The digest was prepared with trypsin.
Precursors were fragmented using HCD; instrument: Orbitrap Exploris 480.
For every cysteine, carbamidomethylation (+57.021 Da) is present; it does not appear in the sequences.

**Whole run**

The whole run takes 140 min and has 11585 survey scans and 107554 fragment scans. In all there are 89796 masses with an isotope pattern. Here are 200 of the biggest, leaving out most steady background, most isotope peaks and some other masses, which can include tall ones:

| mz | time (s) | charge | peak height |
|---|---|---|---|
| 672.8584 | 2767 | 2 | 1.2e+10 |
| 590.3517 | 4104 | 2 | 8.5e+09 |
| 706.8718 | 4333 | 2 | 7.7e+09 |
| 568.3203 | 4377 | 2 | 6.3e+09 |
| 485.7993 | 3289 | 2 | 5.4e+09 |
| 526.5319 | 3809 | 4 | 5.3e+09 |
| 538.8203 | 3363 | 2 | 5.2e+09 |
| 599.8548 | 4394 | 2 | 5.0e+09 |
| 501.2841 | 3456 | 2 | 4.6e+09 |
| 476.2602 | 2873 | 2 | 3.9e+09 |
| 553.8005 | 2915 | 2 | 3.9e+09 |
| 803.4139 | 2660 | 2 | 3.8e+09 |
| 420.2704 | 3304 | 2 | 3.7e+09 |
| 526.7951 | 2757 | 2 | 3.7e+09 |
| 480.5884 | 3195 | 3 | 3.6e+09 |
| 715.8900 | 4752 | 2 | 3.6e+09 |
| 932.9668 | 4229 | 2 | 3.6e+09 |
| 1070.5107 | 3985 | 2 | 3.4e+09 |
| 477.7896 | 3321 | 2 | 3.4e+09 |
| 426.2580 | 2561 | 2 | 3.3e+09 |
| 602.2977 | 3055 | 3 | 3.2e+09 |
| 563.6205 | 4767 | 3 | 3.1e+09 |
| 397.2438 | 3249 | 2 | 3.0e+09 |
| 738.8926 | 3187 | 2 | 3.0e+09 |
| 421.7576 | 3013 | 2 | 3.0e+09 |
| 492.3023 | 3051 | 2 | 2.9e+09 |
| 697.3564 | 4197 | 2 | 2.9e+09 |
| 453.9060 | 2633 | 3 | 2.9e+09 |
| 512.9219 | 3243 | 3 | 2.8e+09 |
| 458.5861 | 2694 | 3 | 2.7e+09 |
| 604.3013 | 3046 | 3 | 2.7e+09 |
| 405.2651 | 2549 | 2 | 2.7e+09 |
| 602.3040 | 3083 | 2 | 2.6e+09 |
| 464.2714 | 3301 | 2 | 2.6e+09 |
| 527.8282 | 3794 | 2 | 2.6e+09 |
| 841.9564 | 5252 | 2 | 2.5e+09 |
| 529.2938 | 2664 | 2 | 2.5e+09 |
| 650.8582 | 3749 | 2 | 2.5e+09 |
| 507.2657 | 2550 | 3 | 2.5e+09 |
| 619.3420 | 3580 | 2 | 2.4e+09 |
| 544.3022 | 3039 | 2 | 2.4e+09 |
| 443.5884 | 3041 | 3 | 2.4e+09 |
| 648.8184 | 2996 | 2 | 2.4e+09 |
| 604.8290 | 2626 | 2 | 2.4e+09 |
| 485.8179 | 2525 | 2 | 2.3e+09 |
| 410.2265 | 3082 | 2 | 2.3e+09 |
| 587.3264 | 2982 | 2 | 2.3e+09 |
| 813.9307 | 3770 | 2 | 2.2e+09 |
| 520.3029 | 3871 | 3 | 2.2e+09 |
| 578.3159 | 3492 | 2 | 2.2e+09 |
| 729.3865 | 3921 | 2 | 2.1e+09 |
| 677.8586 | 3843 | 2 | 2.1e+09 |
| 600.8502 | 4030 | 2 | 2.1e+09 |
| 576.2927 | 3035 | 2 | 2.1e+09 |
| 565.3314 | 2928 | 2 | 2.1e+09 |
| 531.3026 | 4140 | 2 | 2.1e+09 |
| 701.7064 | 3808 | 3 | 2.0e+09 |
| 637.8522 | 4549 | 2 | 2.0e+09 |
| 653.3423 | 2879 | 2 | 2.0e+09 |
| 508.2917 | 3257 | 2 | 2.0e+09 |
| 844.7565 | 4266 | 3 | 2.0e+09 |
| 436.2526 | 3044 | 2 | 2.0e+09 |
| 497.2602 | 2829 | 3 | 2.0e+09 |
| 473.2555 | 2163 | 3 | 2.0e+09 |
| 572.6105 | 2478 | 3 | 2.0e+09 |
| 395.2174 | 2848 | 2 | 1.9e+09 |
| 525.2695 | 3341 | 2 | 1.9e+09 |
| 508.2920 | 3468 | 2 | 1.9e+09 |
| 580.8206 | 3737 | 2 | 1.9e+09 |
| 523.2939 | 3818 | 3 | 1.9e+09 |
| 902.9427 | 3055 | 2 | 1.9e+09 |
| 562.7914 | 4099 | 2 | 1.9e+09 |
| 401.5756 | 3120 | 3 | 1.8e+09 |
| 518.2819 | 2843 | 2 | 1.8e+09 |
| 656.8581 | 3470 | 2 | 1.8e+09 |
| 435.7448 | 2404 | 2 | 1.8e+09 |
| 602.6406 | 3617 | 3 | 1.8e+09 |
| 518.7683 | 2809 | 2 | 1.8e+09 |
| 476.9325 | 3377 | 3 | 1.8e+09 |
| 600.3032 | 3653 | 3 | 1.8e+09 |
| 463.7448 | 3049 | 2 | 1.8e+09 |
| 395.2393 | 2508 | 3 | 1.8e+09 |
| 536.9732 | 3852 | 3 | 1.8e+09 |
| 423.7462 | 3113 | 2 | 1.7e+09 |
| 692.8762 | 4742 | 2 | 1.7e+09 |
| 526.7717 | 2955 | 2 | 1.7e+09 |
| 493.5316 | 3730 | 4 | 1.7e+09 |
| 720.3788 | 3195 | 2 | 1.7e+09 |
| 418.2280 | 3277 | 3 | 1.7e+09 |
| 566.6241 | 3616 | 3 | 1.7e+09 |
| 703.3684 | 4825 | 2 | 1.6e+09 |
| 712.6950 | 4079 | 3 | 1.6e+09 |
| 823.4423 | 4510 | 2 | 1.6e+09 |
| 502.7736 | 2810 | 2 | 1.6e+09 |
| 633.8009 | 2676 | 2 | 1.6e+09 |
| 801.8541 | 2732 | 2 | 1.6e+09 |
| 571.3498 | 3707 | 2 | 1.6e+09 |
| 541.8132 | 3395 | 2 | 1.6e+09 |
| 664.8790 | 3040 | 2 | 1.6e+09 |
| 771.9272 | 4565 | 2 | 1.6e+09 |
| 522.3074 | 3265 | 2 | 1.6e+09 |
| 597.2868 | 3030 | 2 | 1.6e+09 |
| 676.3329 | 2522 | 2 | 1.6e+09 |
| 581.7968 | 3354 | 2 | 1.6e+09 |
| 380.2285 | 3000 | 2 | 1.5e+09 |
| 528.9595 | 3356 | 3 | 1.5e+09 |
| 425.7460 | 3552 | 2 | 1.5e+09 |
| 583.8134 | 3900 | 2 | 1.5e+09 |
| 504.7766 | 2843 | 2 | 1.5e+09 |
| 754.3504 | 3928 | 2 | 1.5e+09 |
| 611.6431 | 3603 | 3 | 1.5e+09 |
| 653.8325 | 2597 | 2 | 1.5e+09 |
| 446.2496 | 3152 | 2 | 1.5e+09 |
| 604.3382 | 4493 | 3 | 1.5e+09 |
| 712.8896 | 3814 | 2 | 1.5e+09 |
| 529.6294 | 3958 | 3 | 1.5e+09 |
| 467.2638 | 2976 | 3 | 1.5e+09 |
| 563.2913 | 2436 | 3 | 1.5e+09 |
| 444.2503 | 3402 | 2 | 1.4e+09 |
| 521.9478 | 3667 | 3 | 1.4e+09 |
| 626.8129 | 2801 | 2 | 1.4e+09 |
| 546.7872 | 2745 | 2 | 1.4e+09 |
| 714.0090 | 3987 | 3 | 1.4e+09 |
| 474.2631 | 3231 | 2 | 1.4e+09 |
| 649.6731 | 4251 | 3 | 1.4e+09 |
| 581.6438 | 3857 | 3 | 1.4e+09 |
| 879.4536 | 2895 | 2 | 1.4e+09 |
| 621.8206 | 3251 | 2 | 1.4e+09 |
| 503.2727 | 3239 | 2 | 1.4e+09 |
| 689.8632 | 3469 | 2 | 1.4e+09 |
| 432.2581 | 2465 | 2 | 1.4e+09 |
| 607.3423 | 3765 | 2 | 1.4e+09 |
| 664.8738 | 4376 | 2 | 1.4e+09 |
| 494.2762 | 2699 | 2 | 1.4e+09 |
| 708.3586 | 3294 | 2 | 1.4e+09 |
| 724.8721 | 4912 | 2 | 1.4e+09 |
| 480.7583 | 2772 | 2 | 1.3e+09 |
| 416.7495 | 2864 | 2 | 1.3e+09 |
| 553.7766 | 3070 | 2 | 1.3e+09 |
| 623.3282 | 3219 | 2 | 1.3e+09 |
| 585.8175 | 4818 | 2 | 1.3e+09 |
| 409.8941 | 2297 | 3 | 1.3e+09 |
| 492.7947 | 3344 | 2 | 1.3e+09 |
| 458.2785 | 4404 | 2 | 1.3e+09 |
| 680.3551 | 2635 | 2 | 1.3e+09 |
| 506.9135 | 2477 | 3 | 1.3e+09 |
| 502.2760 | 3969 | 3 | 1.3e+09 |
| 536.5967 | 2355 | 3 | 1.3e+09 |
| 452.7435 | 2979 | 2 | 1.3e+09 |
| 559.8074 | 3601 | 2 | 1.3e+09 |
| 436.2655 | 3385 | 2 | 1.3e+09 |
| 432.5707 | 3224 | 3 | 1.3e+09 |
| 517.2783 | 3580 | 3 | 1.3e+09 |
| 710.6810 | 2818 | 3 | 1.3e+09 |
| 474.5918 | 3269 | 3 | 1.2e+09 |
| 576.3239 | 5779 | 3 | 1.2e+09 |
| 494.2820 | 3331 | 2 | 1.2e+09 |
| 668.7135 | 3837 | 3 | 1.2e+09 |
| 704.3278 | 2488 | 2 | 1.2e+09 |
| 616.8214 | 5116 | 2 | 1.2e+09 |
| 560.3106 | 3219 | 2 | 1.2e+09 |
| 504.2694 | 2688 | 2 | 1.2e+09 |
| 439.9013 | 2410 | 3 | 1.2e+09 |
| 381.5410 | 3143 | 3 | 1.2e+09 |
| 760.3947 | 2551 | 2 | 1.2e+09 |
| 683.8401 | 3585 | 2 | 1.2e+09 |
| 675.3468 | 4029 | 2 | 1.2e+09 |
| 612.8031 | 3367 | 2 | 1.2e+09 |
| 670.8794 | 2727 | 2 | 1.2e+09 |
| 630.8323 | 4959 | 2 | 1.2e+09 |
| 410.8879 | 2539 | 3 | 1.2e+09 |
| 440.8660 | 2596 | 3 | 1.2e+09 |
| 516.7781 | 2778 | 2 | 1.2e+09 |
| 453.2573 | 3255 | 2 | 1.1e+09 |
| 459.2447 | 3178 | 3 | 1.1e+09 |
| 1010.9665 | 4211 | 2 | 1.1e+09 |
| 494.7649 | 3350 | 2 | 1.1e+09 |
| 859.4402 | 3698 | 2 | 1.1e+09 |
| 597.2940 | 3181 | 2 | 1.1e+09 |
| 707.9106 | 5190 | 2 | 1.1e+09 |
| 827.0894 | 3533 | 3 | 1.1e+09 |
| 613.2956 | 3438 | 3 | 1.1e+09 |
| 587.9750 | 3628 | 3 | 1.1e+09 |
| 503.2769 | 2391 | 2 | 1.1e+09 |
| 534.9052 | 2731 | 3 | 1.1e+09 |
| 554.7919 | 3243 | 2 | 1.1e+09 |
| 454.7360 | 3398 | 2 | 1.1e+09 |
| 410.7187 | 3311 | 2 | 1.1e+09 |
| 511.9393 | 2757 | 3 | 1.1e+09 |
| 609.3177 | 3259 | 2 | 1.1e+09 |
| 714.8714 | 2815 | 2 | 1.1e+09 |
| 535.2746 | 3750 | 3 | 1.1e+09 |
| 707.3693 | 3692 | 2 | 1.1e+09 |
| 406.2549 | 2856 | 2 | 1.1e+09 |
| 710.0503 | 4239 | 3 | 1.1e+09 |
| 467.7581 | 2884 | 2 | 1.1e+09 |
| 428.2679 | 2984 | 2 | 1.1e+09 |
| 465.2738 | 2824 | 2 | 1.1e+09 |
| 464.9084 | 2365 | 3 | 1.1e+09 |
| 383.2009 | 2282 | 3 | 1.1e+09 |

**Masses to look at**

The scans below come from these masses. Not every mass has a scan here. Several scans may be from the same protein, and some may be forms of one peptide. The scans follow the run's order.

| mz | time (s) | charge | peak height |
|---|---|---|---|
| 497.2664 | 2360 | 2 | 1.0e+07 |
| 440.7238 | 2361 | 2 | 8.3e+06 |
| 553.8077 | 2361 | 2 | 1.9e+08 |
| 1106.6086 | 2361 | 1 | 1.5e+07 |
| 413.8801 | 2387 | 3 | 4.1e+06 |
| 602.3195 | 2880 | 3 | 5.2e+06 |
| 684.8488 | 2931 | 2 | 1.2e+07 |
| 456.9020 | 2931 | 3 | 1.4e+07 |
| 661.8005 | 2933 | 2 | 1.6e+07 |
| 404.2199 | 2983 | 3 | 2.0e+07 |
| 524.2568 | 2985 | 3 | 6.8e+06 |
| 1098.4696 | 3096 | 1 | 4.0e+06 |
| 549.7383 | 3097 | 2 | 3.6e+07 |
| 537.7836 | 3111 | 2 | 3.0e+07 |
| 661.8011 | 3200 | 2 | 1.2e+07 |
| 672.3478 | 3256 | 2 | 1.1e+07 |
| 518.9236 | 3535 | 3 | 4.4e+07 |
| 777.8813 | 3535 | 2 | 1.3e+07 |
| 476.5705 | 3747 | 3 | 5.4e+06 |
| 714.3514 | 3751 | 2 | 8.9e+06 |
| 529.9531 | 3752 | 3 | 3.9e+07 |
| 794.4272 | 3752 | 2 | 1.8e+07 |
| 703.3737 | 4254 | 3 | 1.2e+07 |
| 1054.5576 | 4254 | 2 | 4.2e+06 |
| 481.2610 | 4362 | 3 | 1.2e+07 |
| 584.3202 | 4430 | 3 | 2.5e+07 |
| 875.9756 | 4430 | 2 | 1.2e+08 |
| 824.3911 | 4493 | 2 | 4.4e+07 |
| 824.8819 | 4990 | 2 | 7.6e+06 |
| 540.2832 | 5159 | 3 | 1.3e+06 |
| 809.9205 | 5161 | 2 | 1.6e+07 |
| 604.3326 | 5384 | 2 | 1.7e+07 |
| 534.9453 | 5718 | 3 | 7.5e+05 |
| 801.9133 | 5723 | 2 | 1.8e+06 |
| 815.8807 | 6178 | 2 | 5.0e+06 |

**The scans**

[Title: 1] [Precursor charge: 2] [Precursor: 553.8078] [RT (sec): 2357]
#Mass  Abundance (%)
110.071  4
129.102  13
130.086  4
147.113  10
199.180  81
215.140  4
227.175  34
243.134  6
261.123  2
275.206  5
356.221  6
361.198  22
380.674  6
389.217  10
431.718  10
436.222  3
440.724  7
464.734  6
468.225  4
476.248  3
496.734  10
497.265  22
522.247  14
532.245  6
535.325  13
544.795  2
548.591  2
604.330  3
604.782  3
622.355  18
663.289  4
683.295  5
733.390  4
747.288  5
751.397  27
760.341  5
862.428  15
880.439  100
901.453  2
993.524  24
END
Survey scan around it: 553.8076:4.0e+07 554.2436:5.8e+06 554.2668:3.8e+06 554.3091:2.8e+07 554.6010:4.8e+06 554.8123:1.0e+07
Proposed peptides:
  LLEESPYKK, confident, 99%
Protein: Xylose isomerase (xylA, A0A139KN72, Bacteroides intestinalis)
Peaks accounted for: 880.439: y7; 199.180: a2; 227.175: b2; 751.397: y6; 993.524: y8; 497.265: y8++; 622.355: y5; 862.428: y7-H2O; 535.325: y4; 129.102: y1-H2O; 147.113: y1; 431.718: y7-H2O++; 389.217: int PYK; 440.724: y7++; 356.221: b3; 243.134: int LE; 275.206: y2; 215.140: int LE-CO; 733.390: y6-H2O; 130.086: y1-NH3; 476.248: int SPYK; 261.123: int PY

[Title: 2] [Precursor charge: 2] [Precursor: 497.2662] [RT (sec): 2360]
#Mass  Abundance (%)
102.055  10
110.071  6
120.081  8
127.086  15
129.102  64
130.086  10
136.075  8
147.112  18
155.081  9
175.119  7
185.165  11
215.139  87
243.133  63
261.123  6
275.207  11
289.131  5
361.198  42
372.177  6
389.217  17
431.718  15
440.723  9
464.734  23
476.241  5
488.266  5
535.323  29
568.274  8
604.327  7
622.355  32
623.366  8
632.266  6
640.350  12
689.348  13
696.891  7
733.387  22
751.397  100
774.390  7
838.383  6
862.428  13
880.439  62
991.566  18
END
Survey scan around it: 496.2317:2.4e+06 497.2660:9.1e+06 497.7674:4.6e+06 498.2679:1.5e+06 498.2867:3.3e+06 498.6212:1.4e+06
Compared with scan 1, this peptide measures about 113.08 Da lighter. The two peak together, so the shorter may have broken off the longer in the ion source. Shared peaks include that scan's y1, y2, y4, y5, y6, y7 and y7++. Shifted by that mass: that scan's b3 to 243.133 (b2 here).
Proposed peptides:
  LEESPYKK, confident, 99%
Protein: Xylose isomerase (xylA, A0A139KN72, Bacteroides intestinalis)
Peaks accounted for: 751.397: y6; 215.139: a2; 129.102: y1-H2O; 243.133: b2; 880.439: y7; 622.355: y5; 535.323: y4; 733.387: y6-H2O; 147.112: y1; 389.217: int PYK; 431.718: y7-H2O++; 862.428: y7-H2O; 275.207: y2; 130.086: y1-NH3; 102.055: imm E; 440.723: y7++; 136.075: imm Y; 372.177: b3; 261.123: int PY

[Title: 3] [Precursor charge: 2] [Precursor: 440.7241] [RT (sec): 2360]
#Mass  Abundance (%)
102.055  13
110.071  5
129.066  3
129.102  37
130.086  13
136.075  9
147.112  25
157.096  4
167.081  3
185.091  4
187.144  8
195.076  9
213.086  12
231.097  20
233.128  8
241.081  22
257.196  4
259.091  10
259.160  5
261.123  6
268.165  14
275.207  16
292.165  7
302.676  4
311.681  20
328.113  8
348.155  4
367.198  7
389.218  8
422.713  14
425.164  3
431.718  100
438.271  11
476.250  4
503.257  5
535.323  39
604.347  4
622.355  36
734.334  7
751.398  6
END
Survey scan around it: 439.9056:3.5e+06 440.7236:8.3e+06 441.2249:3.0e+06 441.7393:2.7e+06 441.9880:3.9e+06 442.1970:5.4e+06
Relative to scan 2, the neutral mass is about 113.08 Da lighter. The two peak together, so the shorter may have broken off the longer in the ion source. Shared peaks include that scan's y1, y2, y4, y5 and y6. Shifted by that mass: scan 2's b3 to 259.091 (b2 here).
Proposed peptides:
  EESPYKK, confident, 99%
Protein: Xylose isomerase (xylA, A0A139KN72, Bacteroides intestinalis)
Peaks accounted for: 431.718: p-H2O++; 535.323: y4; 129.102: y1-H2O; 622.355: y5; 147.112: y1; 241.081: b2-H2O; 311.681: y5++; 231.097: a2; 275.207: y2; 268.165: y4++; 130.086: y1-NH3; 102.055: a1; 438.271: y3; 259.091: b2; 136.075: imm Y; 389.218: int PYK; 328.113: b3-H2O; 233.128: int PY-CO; 734.334: b6; 292.165: int YK; 367.198: y6-H2O++; 751.398: y6; 261.123: int PY; 157.096: int SP-CO; 476.250: int SPYK; 604.347: y5-H2O; 348.155: int SPY; 185.091: int SP; 302.676: y5-H2O++; 257.196: y2-H2O; 425.164: b4-H2O; 167.081: int SP-H2O

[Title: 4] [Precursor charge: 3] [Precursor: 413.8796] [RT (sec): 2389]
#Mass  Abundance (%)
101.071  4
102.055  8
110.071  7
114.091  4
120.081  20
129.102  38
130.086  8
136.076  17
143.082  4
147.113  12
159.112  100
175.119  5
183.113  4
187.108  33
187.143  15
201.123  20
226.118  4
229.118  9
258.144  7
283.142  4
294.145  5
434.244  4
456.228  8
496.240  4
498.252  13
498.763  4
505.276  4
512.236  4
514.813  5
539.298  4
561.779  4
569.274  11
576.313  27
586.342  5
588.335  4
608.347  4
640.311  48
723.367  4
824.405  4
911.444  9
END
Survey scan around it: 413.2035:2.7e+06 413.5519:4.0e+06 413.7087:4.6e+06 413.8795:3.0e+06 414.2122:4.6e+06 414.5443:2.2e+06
Proposed peptides:
  VEVSTDGKEFK selected as M+1, probable, 90%
Protein: beta-N-acetylhexosaminidase (DWZ32_06620, A0A415N314, Bacteroides intestinalis)
Peaks accounted for: 129.102: y1-H2O; 201.123: a2; 120.081: imm F; 498.252: b5-H2O; 147.113: y1; 911.444: y8; 229.118: b2; 130.086: y1-NH3; 456.228: y8++; 102.055: imm E; 824.405: y7; 608.347: y5; 723.367: y6

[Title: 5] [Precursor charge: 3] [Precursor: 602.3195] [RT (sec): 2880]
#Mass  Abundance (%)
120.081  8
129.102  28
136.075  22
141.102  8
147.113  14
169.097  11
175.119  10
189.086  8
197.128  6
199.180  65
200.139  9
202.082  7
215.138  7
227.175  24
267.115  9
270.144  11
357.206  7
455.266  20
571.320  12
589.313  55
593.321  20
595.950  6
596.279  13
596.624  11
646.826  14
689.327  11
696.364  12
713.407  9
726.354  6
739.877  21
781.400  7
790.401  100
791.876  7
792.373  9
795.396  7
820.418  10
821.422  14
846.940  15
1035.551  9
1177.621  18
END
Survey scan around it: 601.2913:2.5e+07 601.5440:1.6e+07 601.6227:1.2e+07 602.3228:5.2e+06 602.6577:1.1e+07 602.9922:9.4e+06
Proposed peptides: unidentified

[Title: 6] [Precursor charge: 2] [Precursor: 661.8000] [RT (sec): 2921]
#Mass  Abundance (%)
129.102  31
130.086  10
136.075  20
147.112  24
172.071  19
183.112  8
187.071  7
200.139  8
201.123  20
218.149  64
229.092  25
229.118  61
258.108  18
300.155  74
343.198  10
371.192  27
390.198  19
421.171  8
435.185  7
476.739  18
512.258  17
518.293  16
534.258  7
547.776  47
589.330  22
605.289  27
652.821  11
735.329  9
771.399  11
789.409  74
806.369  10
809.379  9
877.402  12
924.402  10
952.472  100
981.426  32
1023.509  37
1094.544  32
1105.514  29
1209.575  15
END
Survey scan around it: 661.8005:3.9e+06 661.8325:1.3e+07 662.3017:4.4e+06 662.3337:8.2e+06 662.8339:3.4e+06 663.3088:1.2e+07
Proposed peptides:
  NGGLGN[Deamidated]GGTNFDAK, confident, 98%
Protein: Xylose isomerase (xylA, A0A139KN72, Bacteroides intestinalis)
Peaks accounted for: 218.149: y2; 981.426: y10; 129.102: y1-H2O; 229.092: b3; 147.112: y1; 201.123: y2-NH3; 172.071: b2; 130.086: y1-NH3; 924.402: y9; 809.379: y8; 735.329: y7-NH3; 200.139: y2-H2O

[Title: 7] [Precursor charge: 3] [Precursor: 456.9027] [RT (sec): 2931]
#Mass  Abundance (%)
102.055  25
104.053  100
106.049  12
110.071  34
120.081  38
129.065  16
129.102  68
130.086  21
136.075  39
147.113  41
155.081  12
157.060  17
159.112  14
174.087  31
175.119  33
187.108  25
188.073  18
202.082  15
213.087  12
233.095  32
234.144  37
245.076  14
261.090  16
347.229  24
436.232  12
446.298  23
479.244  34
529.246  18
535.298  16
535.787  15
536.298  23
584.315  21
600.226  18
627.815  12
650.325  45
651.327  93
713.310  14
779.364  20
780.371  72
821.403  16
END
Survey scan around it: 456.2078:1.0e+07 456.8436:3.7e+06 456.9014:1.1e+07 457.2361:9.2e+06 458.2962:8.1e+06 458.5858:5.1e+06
Proposed peptides:
  NSPLHDGAMVISK, confident, 99%
Protein: Diadenylate cyclase (dacA, A0A412YLH8, Bacteroides intestinalis)
Peaks accounted for: 104.053: imm M; 129.102: y1-H2O; 147.113: y1; 234.144: y2; 110.071: imm H; 479.244: y9++; 174.087: a2; 347.229: y3; 446.298: y4; 130.086: y1-NH3; 584.315: y11++; 202.082: b2; 535.787: y10++
Probably mixed in: MEDVNFR [z=2] - 175.119: y1; 261.090: b2; 436.232: y3; 535.298: y4; 650.325: y5; 779.364: y6

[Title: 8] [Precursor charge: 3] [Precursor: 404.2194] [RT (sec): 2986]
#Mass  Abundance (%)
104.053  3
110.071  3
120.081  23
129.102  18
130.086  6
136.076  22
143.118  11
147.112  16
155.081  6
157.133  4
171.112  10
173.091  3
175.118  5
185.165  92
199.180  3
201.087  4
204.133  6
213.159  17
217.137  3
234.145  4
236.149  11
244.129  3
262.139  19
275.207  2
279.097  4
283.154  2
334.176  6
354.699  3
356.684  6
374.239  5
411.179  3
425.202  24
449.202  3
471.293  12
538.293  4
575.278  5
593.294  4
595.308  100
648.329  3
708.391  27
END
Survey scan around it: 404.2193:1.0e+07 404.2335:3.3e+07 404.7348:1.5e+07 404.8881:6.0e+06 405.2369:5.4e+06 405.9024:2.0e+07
Proposed peptides:
  ATKEYFPGIGK, confident, 99%
Protein: Xylose isomerase (xylA, A0A139KN72, Bacteroides intestinalis)
Peaks accounted for: 120.081: imm F; 136.076: imm Y; 129.102: y1-H2O; 147.112: y1; 471.293: y5; 236.149: y5++; 204.133: y2; 155.081: b2-H2O; 130.086: y1-NH3; 374.239: y4; 575.278: b5-H2O; 593.294: b5; 173.091: b2

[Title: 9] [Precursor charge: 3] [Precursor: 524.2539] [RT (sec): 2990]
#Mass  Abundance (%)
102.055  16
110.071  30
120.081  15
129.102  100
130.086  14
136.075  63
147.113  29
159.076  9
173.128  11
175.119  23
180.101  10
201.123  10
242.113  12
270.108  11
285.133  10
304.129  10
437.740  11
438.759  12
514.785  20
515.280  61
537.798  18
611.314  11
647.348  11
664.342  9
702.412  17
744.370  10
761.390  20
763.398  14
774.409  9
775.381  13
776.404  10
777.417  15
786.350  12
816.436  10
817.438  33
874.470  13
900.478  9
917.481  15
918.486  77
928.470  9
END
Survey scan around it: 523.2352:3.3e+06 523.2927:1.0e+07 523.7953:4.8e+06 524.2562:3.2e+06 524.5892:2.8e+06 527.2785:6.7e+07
Proposed peptides:
  EGYM[Oxidation]SLLNTDQKR, confident, 99%
Protein: Xylose isomerase (xylA, A0A139KN72, Bacteroides intestinalis)
Peaks accounted for: 136.075: imm Y; 175.119: y1; 761.390: y6; 537.798: y9++; 102.055: a1; 874.470: y7; 437.740: y7++; 647.348: y5; 611.314: y10++; 744.370: y6-NH3; 159.076: a2

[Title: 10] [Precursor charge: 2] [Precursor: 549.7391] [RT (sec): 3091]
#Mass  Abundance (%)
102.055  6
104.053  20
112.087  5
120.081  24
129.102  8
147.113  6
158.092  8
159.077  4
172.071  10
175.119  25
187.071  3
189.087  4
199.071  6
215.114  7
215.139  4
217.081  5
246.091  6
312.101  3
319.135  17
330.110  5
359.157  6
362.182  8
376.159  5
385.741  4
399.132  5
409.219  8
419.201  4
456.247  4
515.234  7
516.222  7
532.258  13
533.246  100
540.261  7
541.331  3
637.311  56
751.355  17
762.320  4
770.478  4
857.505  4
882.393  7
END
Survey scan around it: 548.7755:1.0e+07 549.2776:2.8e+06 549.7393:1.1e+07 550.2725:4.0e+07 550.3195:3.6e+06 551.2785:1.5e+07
Proposed peptides:
  ESMNPMAYR, confident, 99%
Protein: Xylose isomerase (xylA, A0A139KN72, Bacteroides intestinalis)
Peaks accounted for: 637.311: y5; 175.119: y1; 104.053: imm M; 751.355: y6; 158.092: y1-NH3; 409.219: y3; 540.261: y4; 882.393: y7; 199.071: b2-H2O; 102.055: a1; 330.110: b3-H2O; 112.087: imm R-NH3; 217.081: b2; 189.087: a2

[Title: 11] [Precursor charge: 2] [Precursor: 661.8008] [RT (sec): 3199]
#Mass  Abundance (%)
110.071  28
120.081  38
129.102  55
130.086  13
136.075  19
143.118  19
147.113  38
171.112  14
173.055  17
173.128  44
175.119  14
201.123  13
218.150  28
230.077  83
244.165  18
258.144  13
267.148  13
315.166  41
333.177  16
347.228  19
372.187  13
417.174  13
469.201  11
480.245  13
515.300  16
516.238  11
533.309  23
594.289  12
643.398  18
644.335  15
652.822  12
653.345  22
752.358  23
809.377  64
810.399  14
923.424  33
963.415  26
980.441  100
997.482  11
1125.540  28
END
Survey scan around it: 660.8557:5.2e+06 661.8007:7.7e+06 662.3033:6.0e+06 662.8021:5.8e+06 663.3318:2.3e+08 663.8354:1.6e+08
Same precursor as scan 6, but 5 min later. A modification may sit on another residue here, which would move the fragments between the two sites. Recurring here: that scan's y1, y2 and y8.
Proposed peptides:
  N[Deamidated]GGLGNGGTNFDAK, confident, 98%
Protein: Xylose isomerase (xylA, A0A139KN72, Bacteroides intestinalis)
Peaks accounted for: 980.441: y10; 230.077: b3; 809.377: y8; 129.102: y1-H2O; 315.166: y3-H2O; 120.081: imm F; 147.113: y1; 923.424: y9; 218.150: y2; 963.415: y10-NH3; 752.358: y7; 143.118: int GL-CO; 173.055: b2; 333.177: y3; 171.112: int GL; 201.123: y2-NH3; 130.086: y1-NH3; 480.245: y4; 594.289: y5

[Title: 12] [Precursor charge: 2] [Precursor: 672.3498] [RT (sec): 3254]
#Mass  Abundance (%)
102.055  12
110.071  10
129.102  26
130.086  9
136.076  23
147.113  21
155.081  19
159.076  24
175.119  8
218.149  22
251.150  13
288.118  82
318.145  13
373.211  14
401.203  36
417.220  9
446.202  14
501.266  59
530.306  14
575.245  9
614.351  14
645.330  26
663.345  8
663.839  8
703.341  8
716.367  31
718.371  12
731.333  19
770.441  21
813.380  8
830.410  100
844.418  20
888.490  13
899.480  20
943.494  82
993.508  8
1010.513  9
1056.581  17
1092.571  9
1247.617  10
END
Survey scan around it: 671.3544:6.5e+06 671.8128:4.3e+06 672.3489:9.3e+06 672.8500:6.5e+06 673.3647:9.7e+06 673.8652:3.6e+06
Proposed peptides:
  TGEIINADINQR, confident, 99%
Protein: Diadenylate cyclase (dacA, A0A412YLH8, Bacteroides intestinalis)
Peaks accounted for: 830.410: y7; 288.118: b3; 943.494: y8; 401.203: b4; 716.367: y6; 645.330: y5; 159.076: b2; 1056.581: y9; 530.306: y4; 373.211: a4; 102.055: imm E; 417.220: y3; 813.380: y7-NH3; 175.119: y1; 663.839: p-NH3++; 663.345: p-H2O++

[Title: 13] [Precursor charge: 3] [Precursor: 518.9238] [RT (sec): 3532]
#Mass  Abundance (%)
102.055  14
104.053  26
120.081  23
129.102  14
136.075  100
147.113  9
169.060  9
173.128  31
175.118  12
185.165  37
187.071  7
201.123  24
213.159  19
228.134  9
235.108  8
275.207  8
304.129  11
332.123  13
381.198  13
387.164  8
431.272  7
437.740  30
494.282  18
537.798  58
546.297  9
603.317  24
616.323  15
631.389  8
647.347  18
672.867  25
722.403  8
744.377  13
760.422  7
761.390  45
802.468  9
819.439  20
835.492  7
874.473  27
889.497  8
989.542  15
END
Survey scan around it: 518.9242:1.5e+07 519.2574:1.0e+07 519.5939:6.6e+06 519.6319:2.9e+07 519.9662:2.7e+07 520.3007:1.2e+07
Relative to scan 9, this peptide measures about 15.99 Da lighter. Recurring here: that scan's y1, y5, y6, y7, y7++ and y9++. Moved by the same mass, divided by the ion's charge: that scan's y10++ to 603.317.
Proposed peptides:
  EGYMSLLNTDQKR, confident, 99%
Protein: Xylose isomerase (xylA, A0A139KN72, Bacteroides intestinalis)
Peaks accounted for: 136.075: imm Y; 537.798: y9++; 761.390: y6; 173.128: int SL-CO; 437.740: y7++; 874.473: y7; 104.053: imm M; 201.123: int SL; 603.317: y10++; 494.282: y8++; 647.347: y5; 102.055: a1; 332.123: b3-H2O; 381.198: y6++; 175.118: y1; 546.297: y4; 169.060: b2-H2O; 228.134: int LN; 431.272: y3; 187.071: b2

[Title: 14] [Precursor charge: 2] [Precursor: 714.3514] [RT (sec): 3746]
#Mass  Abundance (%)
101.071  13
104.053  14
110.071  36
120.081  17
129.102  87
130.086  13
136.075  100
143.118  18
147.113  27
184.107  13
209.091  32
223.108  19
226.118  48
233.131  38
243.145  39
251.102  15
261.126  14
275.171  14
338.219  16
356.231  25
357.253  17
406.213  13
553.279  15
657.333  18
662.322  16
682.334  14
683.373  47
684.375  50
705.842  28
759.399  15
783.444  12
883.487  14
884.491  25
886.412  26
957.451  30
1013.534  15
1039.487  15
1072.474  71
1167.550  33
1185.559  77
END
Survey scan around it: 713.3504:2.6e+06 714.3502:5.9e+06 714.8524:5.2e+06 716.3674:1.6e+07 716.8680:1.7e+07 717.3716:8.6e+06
Proposed peptides:
  NKLDAGFEFMQK, confident, 99%
Protein: Xylose isomerase (xylA, A0A139KN72, Bacteroides intestinalis)
Peaks accounted for: 129.102: y1-H2O; 1185.559: y10; 1072.474: y9; 226.118: b2-NH3; 243.145: b2; 1167.550: y10-H2O; 957.451: y8; 705.842: p-NH3++; 147.113: y1; 886.412: y7; 356.231: b3; 657.333: y11++; 120.081: imm F; 338.219: b3-H2O; 553.279: y4; 104.053: imm M; 275.171: y2; 406.213: y3; 101.071: imm Q; 130.086: y1-NH3

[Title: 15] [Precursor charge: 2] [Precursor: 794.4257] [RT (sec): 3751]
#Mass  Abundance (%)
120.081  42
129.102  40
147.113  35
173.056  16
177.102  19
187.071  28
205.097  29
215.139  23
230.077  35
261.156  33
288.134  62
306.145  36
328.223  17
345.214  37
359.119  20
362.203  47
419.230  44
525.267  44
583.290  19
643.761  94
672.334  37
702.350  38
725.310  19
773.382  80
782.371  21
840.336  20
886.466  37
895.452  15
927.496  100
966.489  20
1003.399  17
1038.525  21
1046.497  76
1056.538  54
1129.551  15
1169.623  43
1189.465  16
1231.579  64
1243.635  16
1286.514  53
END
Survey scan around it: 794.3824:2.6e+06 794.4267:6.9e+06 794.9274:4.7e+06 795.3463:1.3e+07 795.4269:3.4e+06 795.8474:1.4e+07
Proposed peptides:
  GTFLIEPKPMEPTK, confident, 99%
Protein: Xylose isomerase (xylA, A0A139KN72, Bacteroides intestinalis)
Peaks accounted for: 927.496: y8; 288.134: b3-H2O; 1056.538: y9; 419.230: b4; 1169.623: y10; 120.081: imm F; 129.102: y1-H2O; 702.350: y6; 345.214: y3; 306.145: b3; 147.113: y1; 1038.525: y9-H2O; 583.290: int PKPME; 1243.635: b11
Probably mixed in: DGGEGQCLTFYTNK [z=2] - 173.056: b2; 230.077: b3; 261.156: y2; 359.119: b4; 362.203: y3; 525.267: y4; 672.334: y5; 773.382: y6; 886.466: y7; 1046.497: y8; 1231.579: y10

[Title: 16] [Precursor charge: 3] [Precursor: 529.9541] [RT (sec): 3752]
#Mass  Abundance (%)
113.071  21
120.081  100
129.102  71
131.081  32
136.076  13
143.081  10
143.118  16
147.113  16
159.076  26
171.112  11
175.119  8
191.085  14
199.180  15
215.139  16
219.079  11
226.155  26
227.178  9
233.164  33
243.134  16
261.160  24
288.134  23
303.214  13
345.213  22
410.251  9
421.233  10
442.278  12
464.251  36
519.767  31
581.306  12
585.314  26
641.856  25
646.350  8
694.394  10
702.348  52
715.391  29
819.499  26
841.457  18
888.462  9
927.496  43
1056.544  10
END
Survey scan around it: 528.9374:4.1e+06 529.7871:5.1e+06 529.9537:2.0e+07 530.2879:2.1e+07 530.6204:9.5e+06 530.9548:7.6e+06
Same neutral mass as scan 15, at another charge and at about the same time. Recurring here: that scan's y1, y3, y6, y8 and y9.
Proposed peptides:
  GTFLIEPKPMEPTK, confident, 99%
Protein: Xylose isomerase (xylA, A0A139KN72, Bacteroides intestinalis)
Peaks accounted for: 120.081: imm F; 129.102: y1-H2O; 702.348: y6; 927.496: y8; 464.251: y8++; 233.164: int FL-CO; 131.081: a2; 519.767: y9-H2O++; 715.391: y12++; 585.314: y10++; 226.155: int PK; 159.076: b2; 641.856: y11++; 261.160: int FL; 288.134: b3-H2O; 345.213: y3; 147.113: y1; 243.134: int IE; 215.139: int IE-CO; 1056.544: y9

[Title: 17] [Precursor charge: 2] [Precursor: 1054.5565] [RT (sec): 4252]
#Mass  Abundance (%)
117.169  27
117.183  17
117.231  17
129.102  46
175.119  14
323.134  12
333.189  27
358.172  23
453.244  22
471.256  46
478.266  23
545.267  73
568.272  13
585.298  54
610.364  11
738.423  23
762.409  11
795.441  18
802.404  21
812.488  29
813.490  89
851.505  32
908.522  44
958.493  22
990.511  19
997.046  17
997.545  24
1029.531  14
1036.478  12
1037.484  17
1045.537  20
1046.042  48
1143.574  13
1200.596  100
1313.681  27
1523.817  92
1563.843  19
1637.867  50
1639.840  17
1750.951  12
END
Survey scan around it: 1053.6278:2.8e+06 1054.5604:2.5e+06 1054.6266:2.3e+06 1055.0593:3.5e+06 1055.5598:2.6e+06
Proposed peptides:
  DNKINPLIGNAGVSAVPDSAR, confident, 99%
Protein: Sodium ion-translocating decarboxylase subunit beta (DWW10_03105, A0A412YI58, Bacteroides intestinalis)
Peaks accounted for: 1200.596: y13; 1523.817: y16; 545.267: y5; 585.298: b5; 1637.867: y17; 1046.042: p-NH3++; 471.256: b4; 908.522: b8; 1313.681: y14; 333.189: y3; 997.545: y20++ M+1; 358.172: b3; 453.244: b4-H2O; 958.493: y10; 802.404: y8; 1563.843: b16; 795.441: b7; 997.046: y20++; 175.119: y1; 1029.531: y11; 1143.574: y12; 568.272: b5-NH3; 1750.951: y18; 762.409: y16++

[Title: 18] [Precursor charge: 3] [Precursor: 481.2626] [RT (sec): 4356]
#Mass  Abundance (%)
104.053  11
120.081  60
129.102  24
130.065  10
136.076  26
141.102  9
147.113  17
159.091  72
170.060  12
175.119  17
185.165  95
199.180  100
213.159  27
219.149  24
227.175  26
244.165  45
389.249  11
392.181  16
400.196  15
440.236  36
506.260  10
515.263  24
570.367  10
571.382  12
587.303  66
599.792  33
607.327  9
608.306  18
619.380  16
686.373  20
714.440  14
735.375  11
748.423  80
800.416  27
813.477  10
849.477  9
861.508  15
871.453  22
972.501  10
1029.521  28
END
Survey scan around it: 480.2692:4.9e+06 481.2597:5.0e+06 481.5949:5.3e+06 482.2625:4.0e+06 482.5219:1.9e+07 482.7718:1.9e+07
Proposed peptides:
  LLWGTANVFGHAR, confident, 99%
Protein: Xylose isomerase (xylA, A0A139KN72, Bacteroides intestinalis)
Peaks accounted for: 199.180: a2; 159.091: imm W; 587.303: y5; 120.081: imm F; 440.236: y4; 599.792: y11-NH3++; 1029.521: y10; 800.416: y7; 227.175: b2; 515.263: y10++; 871.453: y8; 686.373: y6; 608.306: y11++; 175.119: y1; 972.501: y9; 506.260: y10-H2O++

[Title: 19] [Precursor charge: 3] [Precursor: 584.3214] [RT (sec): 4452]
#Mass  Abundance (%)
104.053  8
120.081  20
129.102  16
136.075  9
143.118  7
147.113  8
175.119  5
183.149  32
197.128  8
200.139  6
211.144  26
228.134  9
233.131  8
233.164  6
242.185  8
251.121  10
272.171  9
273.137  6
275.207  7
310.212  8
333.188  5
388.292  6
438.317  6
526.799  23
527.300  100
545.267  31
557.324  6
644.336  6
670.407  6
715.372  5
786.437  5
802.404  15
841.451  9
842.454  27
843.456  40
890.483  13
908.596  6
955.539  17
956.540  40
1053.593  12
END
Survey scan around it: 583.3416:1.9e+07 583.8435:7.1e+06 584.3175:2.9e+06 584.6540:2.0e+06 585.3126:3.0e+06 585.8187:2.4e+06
Compared with scan 17, this peptide measures about 357.16 Da lighter. The peaks in common include scan 17's y1, y3, y5 and y8.
Proposed peptides:
  INPLIGNAGVSAVPDSAR, probable, 90%
Protein: Sodium ion-translocating decarboxylase subunit beta (DWW10_03105, A0A412YI58, Bacteroides intestinalis)
Peaks accounted for: 545.267: y5; 802.404: y8; 228.134: b2; 644.336: y6; 273.137: y5++; 200.139: a2; 715.372: y7; 333.188: y3; 175.119: y1

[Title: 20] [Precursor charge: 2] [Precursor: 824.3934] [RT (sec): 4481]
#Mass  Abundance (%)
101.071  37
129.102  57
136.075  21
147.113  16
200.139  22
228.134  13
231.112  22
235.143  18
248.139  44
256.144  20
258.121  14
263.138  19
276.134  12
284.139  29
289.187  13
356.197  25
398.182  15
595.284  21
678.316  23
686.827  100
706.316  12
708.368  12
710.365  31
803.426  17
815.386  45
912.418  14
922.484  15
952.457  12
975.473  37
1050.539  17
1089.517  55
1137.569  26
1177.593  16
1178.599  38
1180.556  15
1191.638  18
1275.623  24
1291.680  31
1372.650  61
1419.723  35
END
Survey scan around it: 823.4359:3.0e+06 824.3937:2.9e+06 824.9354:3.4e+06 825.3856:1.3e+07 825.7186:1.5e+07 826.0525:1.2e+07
Proposed peptides:
  QFPWNGDSDALQAAK, probable, 90%
Protein: Xylose isomerase (xylA, A0A139KN72, Bacteroides intestinalis)
Peaks accounted for: 686.827: y13++; 1372.650: y13; 129.102: y1-H2O; 1089.517: y11; 815.386: p-H2O++; 248.139: a2; 101.071: a1; 975.473: y10; 284.139: int PW; 678.316: y13-NH3++; 200.139: y2-H2O; 256.144: int PW-CO; 803.426: y8; 147.113: y1; 398.182: int PWN; 258.121: b2-H2O; 289.187: y3; 276.134: b2

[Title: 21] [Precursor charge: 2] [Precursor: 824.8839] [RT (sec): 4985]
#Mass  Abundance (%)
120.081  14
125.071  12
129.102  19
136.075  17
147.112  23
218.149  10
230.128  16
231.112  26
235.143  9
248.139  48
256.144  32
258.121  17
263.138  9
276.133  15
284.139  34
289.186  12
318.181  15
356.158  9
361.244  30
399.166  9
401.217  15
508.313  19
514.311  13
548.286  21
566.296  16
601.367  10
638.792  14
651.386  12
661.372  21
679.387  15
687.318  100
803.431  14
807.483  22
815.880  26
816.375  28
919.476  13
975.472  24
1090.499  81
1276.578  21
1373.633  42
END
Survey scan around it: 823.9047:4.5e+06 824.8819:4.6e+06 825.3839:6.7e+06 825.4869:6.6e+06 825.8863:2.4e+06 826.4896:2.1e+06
Relative to scan 20, this peptide measures about 0.98 Da heavier. The peaks in common include scan 20's b2, y1, y3, y8 and y10. Shifted by that mass, divided by the ion's charge: that scan's y11 to 1090.499, y13 to 1373.633, y13++ to 687.318.
Proposed peptides:
  QFPWN[Deamidated]GDSDALQAAK, confident, 99%
Protein: Xylose isomerase (xylA, A0A139KN72, Bacteroides intestinalis)
Peaks accounted for: 687.318: y13++; 1090.499: y11; 248.139: a2; 1373.633: y13; 284.139: int PW; 256.144: int PW-CO; 816.375: p-NH3++; 815.880: p-H2O++; 975.472: y10; 147.112: y1; 1276.578: y12; 129.102: y1-H2O; 258.121: b2-H2O; 276.133: b2; 638.792: y12++; 120.081: imm F; 803.431: y8; 289.186: y3; 601.367: y6; 218.149: y2; 356.158: b3-NH3; 399.166: int PWN[Deamidated]

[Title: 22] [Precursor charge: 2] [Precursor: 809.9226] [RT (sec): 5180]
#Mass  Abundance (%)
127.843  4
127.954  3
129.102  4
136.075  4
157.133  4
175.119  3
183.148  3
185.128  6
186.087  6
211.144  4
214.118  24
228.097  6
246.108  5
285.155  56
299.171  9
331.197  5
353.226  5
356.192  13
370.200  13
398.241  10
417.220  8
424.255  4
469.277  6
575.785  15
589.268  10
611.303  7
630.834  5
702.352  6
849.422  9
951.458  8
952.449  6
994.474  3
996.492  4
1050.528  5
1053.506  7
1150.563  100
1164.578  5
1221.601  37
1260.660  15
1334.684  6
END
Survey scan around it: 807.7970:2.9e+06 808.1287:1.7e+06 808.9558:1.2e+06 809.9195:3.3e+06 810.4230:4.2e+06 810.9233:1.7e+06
Proposed peptides:
  VNAIAPGFFIGDQNR, confident, 99%
Protein: Putative oxidoreductase UxuB (uxuB_2, A0A6N2WIH2, Bacteroides intestinalis)
Peaks accounted for: 1150.563: y10; 285.155: b3; 1221.601: y11; 214.118: b2; 575.785: y10++; 589.268: y5; 398.241: b4; 299.171: int NAI; 849.422: y7; 417.220: y3; 1053.506: y9; 611.303: y11++; 702.352: y6; 1334.684: y12; 186.087: int NA; 185.128: int AI; 469.277: b5; 996.492: y8; 157.133: int AI-CO; 175.119: y1

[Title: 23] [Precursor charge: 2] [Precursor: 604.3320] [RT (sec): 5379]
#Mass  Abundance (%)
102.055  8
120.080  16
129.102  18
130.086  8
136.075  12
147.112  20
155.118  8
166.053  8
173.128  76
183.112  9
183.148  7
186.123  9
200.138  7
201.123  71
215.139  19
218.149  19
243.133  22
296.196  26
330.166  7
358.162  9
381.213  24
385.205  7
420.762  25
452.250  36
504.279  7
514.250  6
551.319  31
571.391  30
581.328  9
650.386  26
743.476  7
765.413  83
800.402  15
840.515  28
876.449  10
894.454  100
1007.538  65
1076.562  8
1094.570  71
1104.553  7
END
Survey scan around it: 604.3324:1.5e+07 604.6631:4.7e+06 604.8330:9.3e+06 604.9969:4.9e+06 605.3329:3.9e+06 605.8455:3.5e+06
Proposed peptides:
  LSLEDVVAYAK, confident, 99%
Protein: Xylose isomerase (xylA, A0A139KN72, Bacteroides intestinalis)
Peaks accounted for: 894.454: y8; 765.413: y7; 173.128: a2; 1094.570: y10; 201.123: b2; 1007.538: y9; 452.250: y4; 551.319: y5; 296.196: b3-H2O; 650.386: y6; 381.213: y3; 243.133: int LE; 147.112: y1; 215.139: int LE-CO; 218.149: y2; 129.102: y1-H2O; 136.075: imm Y; 876.449: y8-H2O; 358.162: int LED; 183.112: b2-H2O; 130.086: y1-NH3; 1076.562: y10-H2O; 102.055: imm E; 330.166: int SLE; 385.205: int DVVA; 200.138: y2-H2O

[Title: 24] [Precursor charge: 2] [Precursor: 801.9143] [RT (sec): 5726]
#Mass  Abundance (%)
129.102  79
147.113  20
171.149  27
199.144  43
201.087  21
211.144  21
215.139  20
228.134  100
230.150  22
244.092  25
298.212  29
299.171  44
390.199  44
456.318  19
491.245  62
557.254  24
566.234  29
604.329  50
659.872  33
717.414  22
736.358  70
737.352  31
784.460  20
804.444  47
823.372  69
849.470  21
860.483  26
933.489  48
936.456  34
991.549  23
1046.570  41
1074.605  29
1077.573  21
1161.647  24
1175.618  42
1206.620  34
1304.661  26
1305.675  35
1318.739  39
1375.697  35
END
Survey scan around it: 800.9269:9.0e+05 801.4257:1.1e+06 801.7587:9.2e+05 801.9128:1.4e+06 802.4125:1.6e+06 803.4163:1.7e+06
Proposed peptides:
  LNAEELESLLTKEN, confident, 99%
Protein: Diadenylate cyclase (dacA, A0A412YLH8, Bacteroides intestinalis)
Peaks accounted for: 228.134: b2; 491.245: y4; 604.329: y5; 933.489: y8; 804.444: y7; 299.171: b3; 390.199: y3; 1175.618: y10; 1046.570: y9; 1375.697: y12; 1305.675: y11 M+1; 1304.661: y11; 244.092: y2-H2O; 557.254: b5; 230.150: int TK; 717.414: y6; 201.087: int AE; 215.139: int LT; 456.318: int LLTK

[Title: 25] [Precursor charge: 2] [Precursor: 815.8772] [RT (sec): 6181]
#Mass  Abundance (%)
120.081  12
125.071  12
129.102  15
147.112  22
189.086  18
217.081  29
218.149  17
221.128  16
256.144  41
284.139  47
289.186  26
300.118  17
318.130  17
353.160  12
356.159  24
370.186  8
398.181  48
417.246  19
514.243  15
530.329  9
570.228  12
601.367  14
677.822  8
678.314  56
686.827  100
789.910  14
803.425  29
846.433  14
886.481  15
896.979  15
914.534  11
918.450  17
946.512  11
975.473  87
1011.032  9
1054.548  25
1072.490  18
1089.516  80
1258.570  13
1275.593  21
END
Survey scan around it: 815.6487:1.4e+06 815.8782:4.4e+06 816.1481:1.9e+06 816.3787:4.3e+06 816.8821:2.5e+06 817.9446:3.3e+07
Compared with scan 20, the neutral mass is about 17.03 Da lighter. Shared peaks include that scan's y1, y3, y8, y10, y11 and y13++.
Proposed peptides:
  [Gln->pyro-Glu]-QFPWNGDSDALQAAK, confident, 99%
Protein: Xylose isomerase (xylA, A0A139KN72, Bacteroides intestinalis)
Peaks accounted for: 686.827: y13++; 975.473: y10; 1089.516: y11; 678.314: y13-NH3++; 398.181: int PWN; 284.139: int PW; 256.144: int PW-CO; 803.425: y8; 289.186: y3; 356.159: b3; 147.112: y1; 1275.593: y12; 417.246: y4; 1072.490: y11-NH3; 218.149: y2; 918.450: y9; 129.102: y1-H2O; 601.367: y6; 1258.570: y12-NH3; 570.228: int PWNGD; 120.081: imm F; 530.329: y5; 677.822: y13-H2O++

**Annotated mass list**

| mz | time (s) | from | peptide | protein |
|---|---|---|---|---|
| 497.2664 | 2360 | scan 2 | LEESPYKK | xylA |
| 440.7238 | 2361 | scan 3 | EESPYKK | xylA |
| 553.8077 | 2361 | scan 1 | LLEESPYKK | xylA |
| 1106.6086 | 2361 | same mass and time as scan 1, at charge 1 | LLEESPYKK | xylA |
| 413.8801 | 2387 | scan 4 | VEVSTDGKEFK selected as M+1 | beta-N-acetylhexosaminidase (A0A415N314) |
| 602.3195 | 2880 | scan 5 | not assigned | - |
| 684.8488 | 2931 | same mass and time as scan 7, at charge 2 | NSPLHDGAMVISK | dacA |
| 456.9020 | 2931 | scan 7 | NSPLHDGAMVISK | dacA |
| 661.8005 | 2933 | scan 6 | NGGLGN[Deamidated]GGTNFDAK | xylA |
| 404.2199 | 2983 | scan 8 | ATKEYFPGIGK | xylA |
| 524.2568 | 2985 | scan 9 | EGYM[Oxidation]SLLNTDQKR | xylA |
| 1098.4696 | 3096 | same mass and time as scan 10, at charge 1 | ESMNPMAYR | xylA |
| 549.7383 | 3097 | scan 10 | ESMNPMAYR | xylA |
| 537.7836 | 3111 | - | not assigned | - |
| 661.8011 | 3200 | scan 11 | N[Deamidated]GGLGNGGTNFDAK | xylA |
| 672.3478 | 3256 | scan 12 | TGEIINADINQR | dacA |
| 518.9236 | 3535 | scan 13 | EGYMSLLNTDQKR | xylA |
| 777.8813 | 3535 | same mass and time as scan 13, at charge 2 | EGYMSLLNTDQKR | xylA |
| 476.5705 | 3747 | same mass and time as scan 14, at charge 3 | NKLDAGFEFMQK | xylA |
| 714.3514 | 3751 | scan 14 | NKLDAGFEFMQK | xylA |
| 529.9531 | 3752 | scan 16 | GTFLIEPKPMEPTK | xylA |
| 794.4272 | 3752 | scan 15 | GTFLIEPKPMEPTK | xylA |
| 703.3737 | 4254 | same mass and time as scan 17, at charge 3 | DNKINPLIGNAGVSAVPDSAR | Sodium ion-translocating decarboxylase subunit beta (A0A412YI58) |
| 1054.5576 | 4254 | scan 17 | DNKINPLIGNAGVSAVPDSAR | Sodium ion-translocating decarboxylase subunit beta (A0A412YI58) |
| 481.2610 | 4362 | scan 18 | LLWGTANVFGHAR | xylA |
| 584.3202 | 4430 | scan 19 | INPLIGNAGVSAVPDSAR | Sodium ion-translocating decarboxylase subunit beta (A0A412YI58) |
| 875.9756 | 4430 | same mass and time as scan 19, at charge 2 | INPLIGNAGVSAVPDSAR | Sodium ion-translocating decarboxylase subunit beta (A0A412YI58) |
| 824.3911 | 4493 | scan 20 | QFPWNGDSDALQAAK | xylA |
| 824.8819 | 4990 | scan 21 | QFPWN[Deamidated]GDSDALQAAK | xylA |
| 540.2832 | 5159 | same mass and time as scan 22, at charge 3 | VNAIAPGFFIGDQNR | Putative oxidoreductase UxuB (A0A6N2WIH2) |
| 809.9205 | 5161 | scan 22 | VNAIAPGFFIGDQNR | Putative oxidoreductase UxuB (A0A6N2WIH2) |
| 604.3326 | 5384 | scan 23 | LSLEDVVAYAK | xylA |
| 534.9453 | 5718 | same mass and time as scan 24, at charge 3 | LNAEELESLLTKEN | dacA |
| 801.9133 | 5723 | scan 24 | LNAEELESLLTKEN | dacA |
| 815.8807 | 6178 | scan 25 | [Gln->pyro-Glu]-QFPWNGDSDALQAAK | xylA |

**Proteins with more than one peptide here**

- Scans 1, 2, 3, 6, 8, 9, 10, 11, 13, 14, 15, 16, 18, 20, 21, 23 and 25: 12 peptides of Xylose isomerase (xylA, A0A139KN72, Bacteroides intestinalis). These scans cover residues 2-12, 19-27, 68-94, 139-151, 194-206, 229-242, 330-343, 375-383 and 405-415 of its 438 residues.
- Scans 7, 12 and 24: 3 peptides of Diadenylate cyclase (dacA, A0A412YLH8, Bacteroides intestinalis). These scans cover residues 147-158, 167-179 and 241-254 of its 254 residues.
- Scans 17 and 19: 2 peptides of Sodium ion-translocating decarboxylase subunit beta (DWW10_03105, A0A412YI58, Bacteroides intestinalis). These scans cover residues 324-344 of its 386 residues.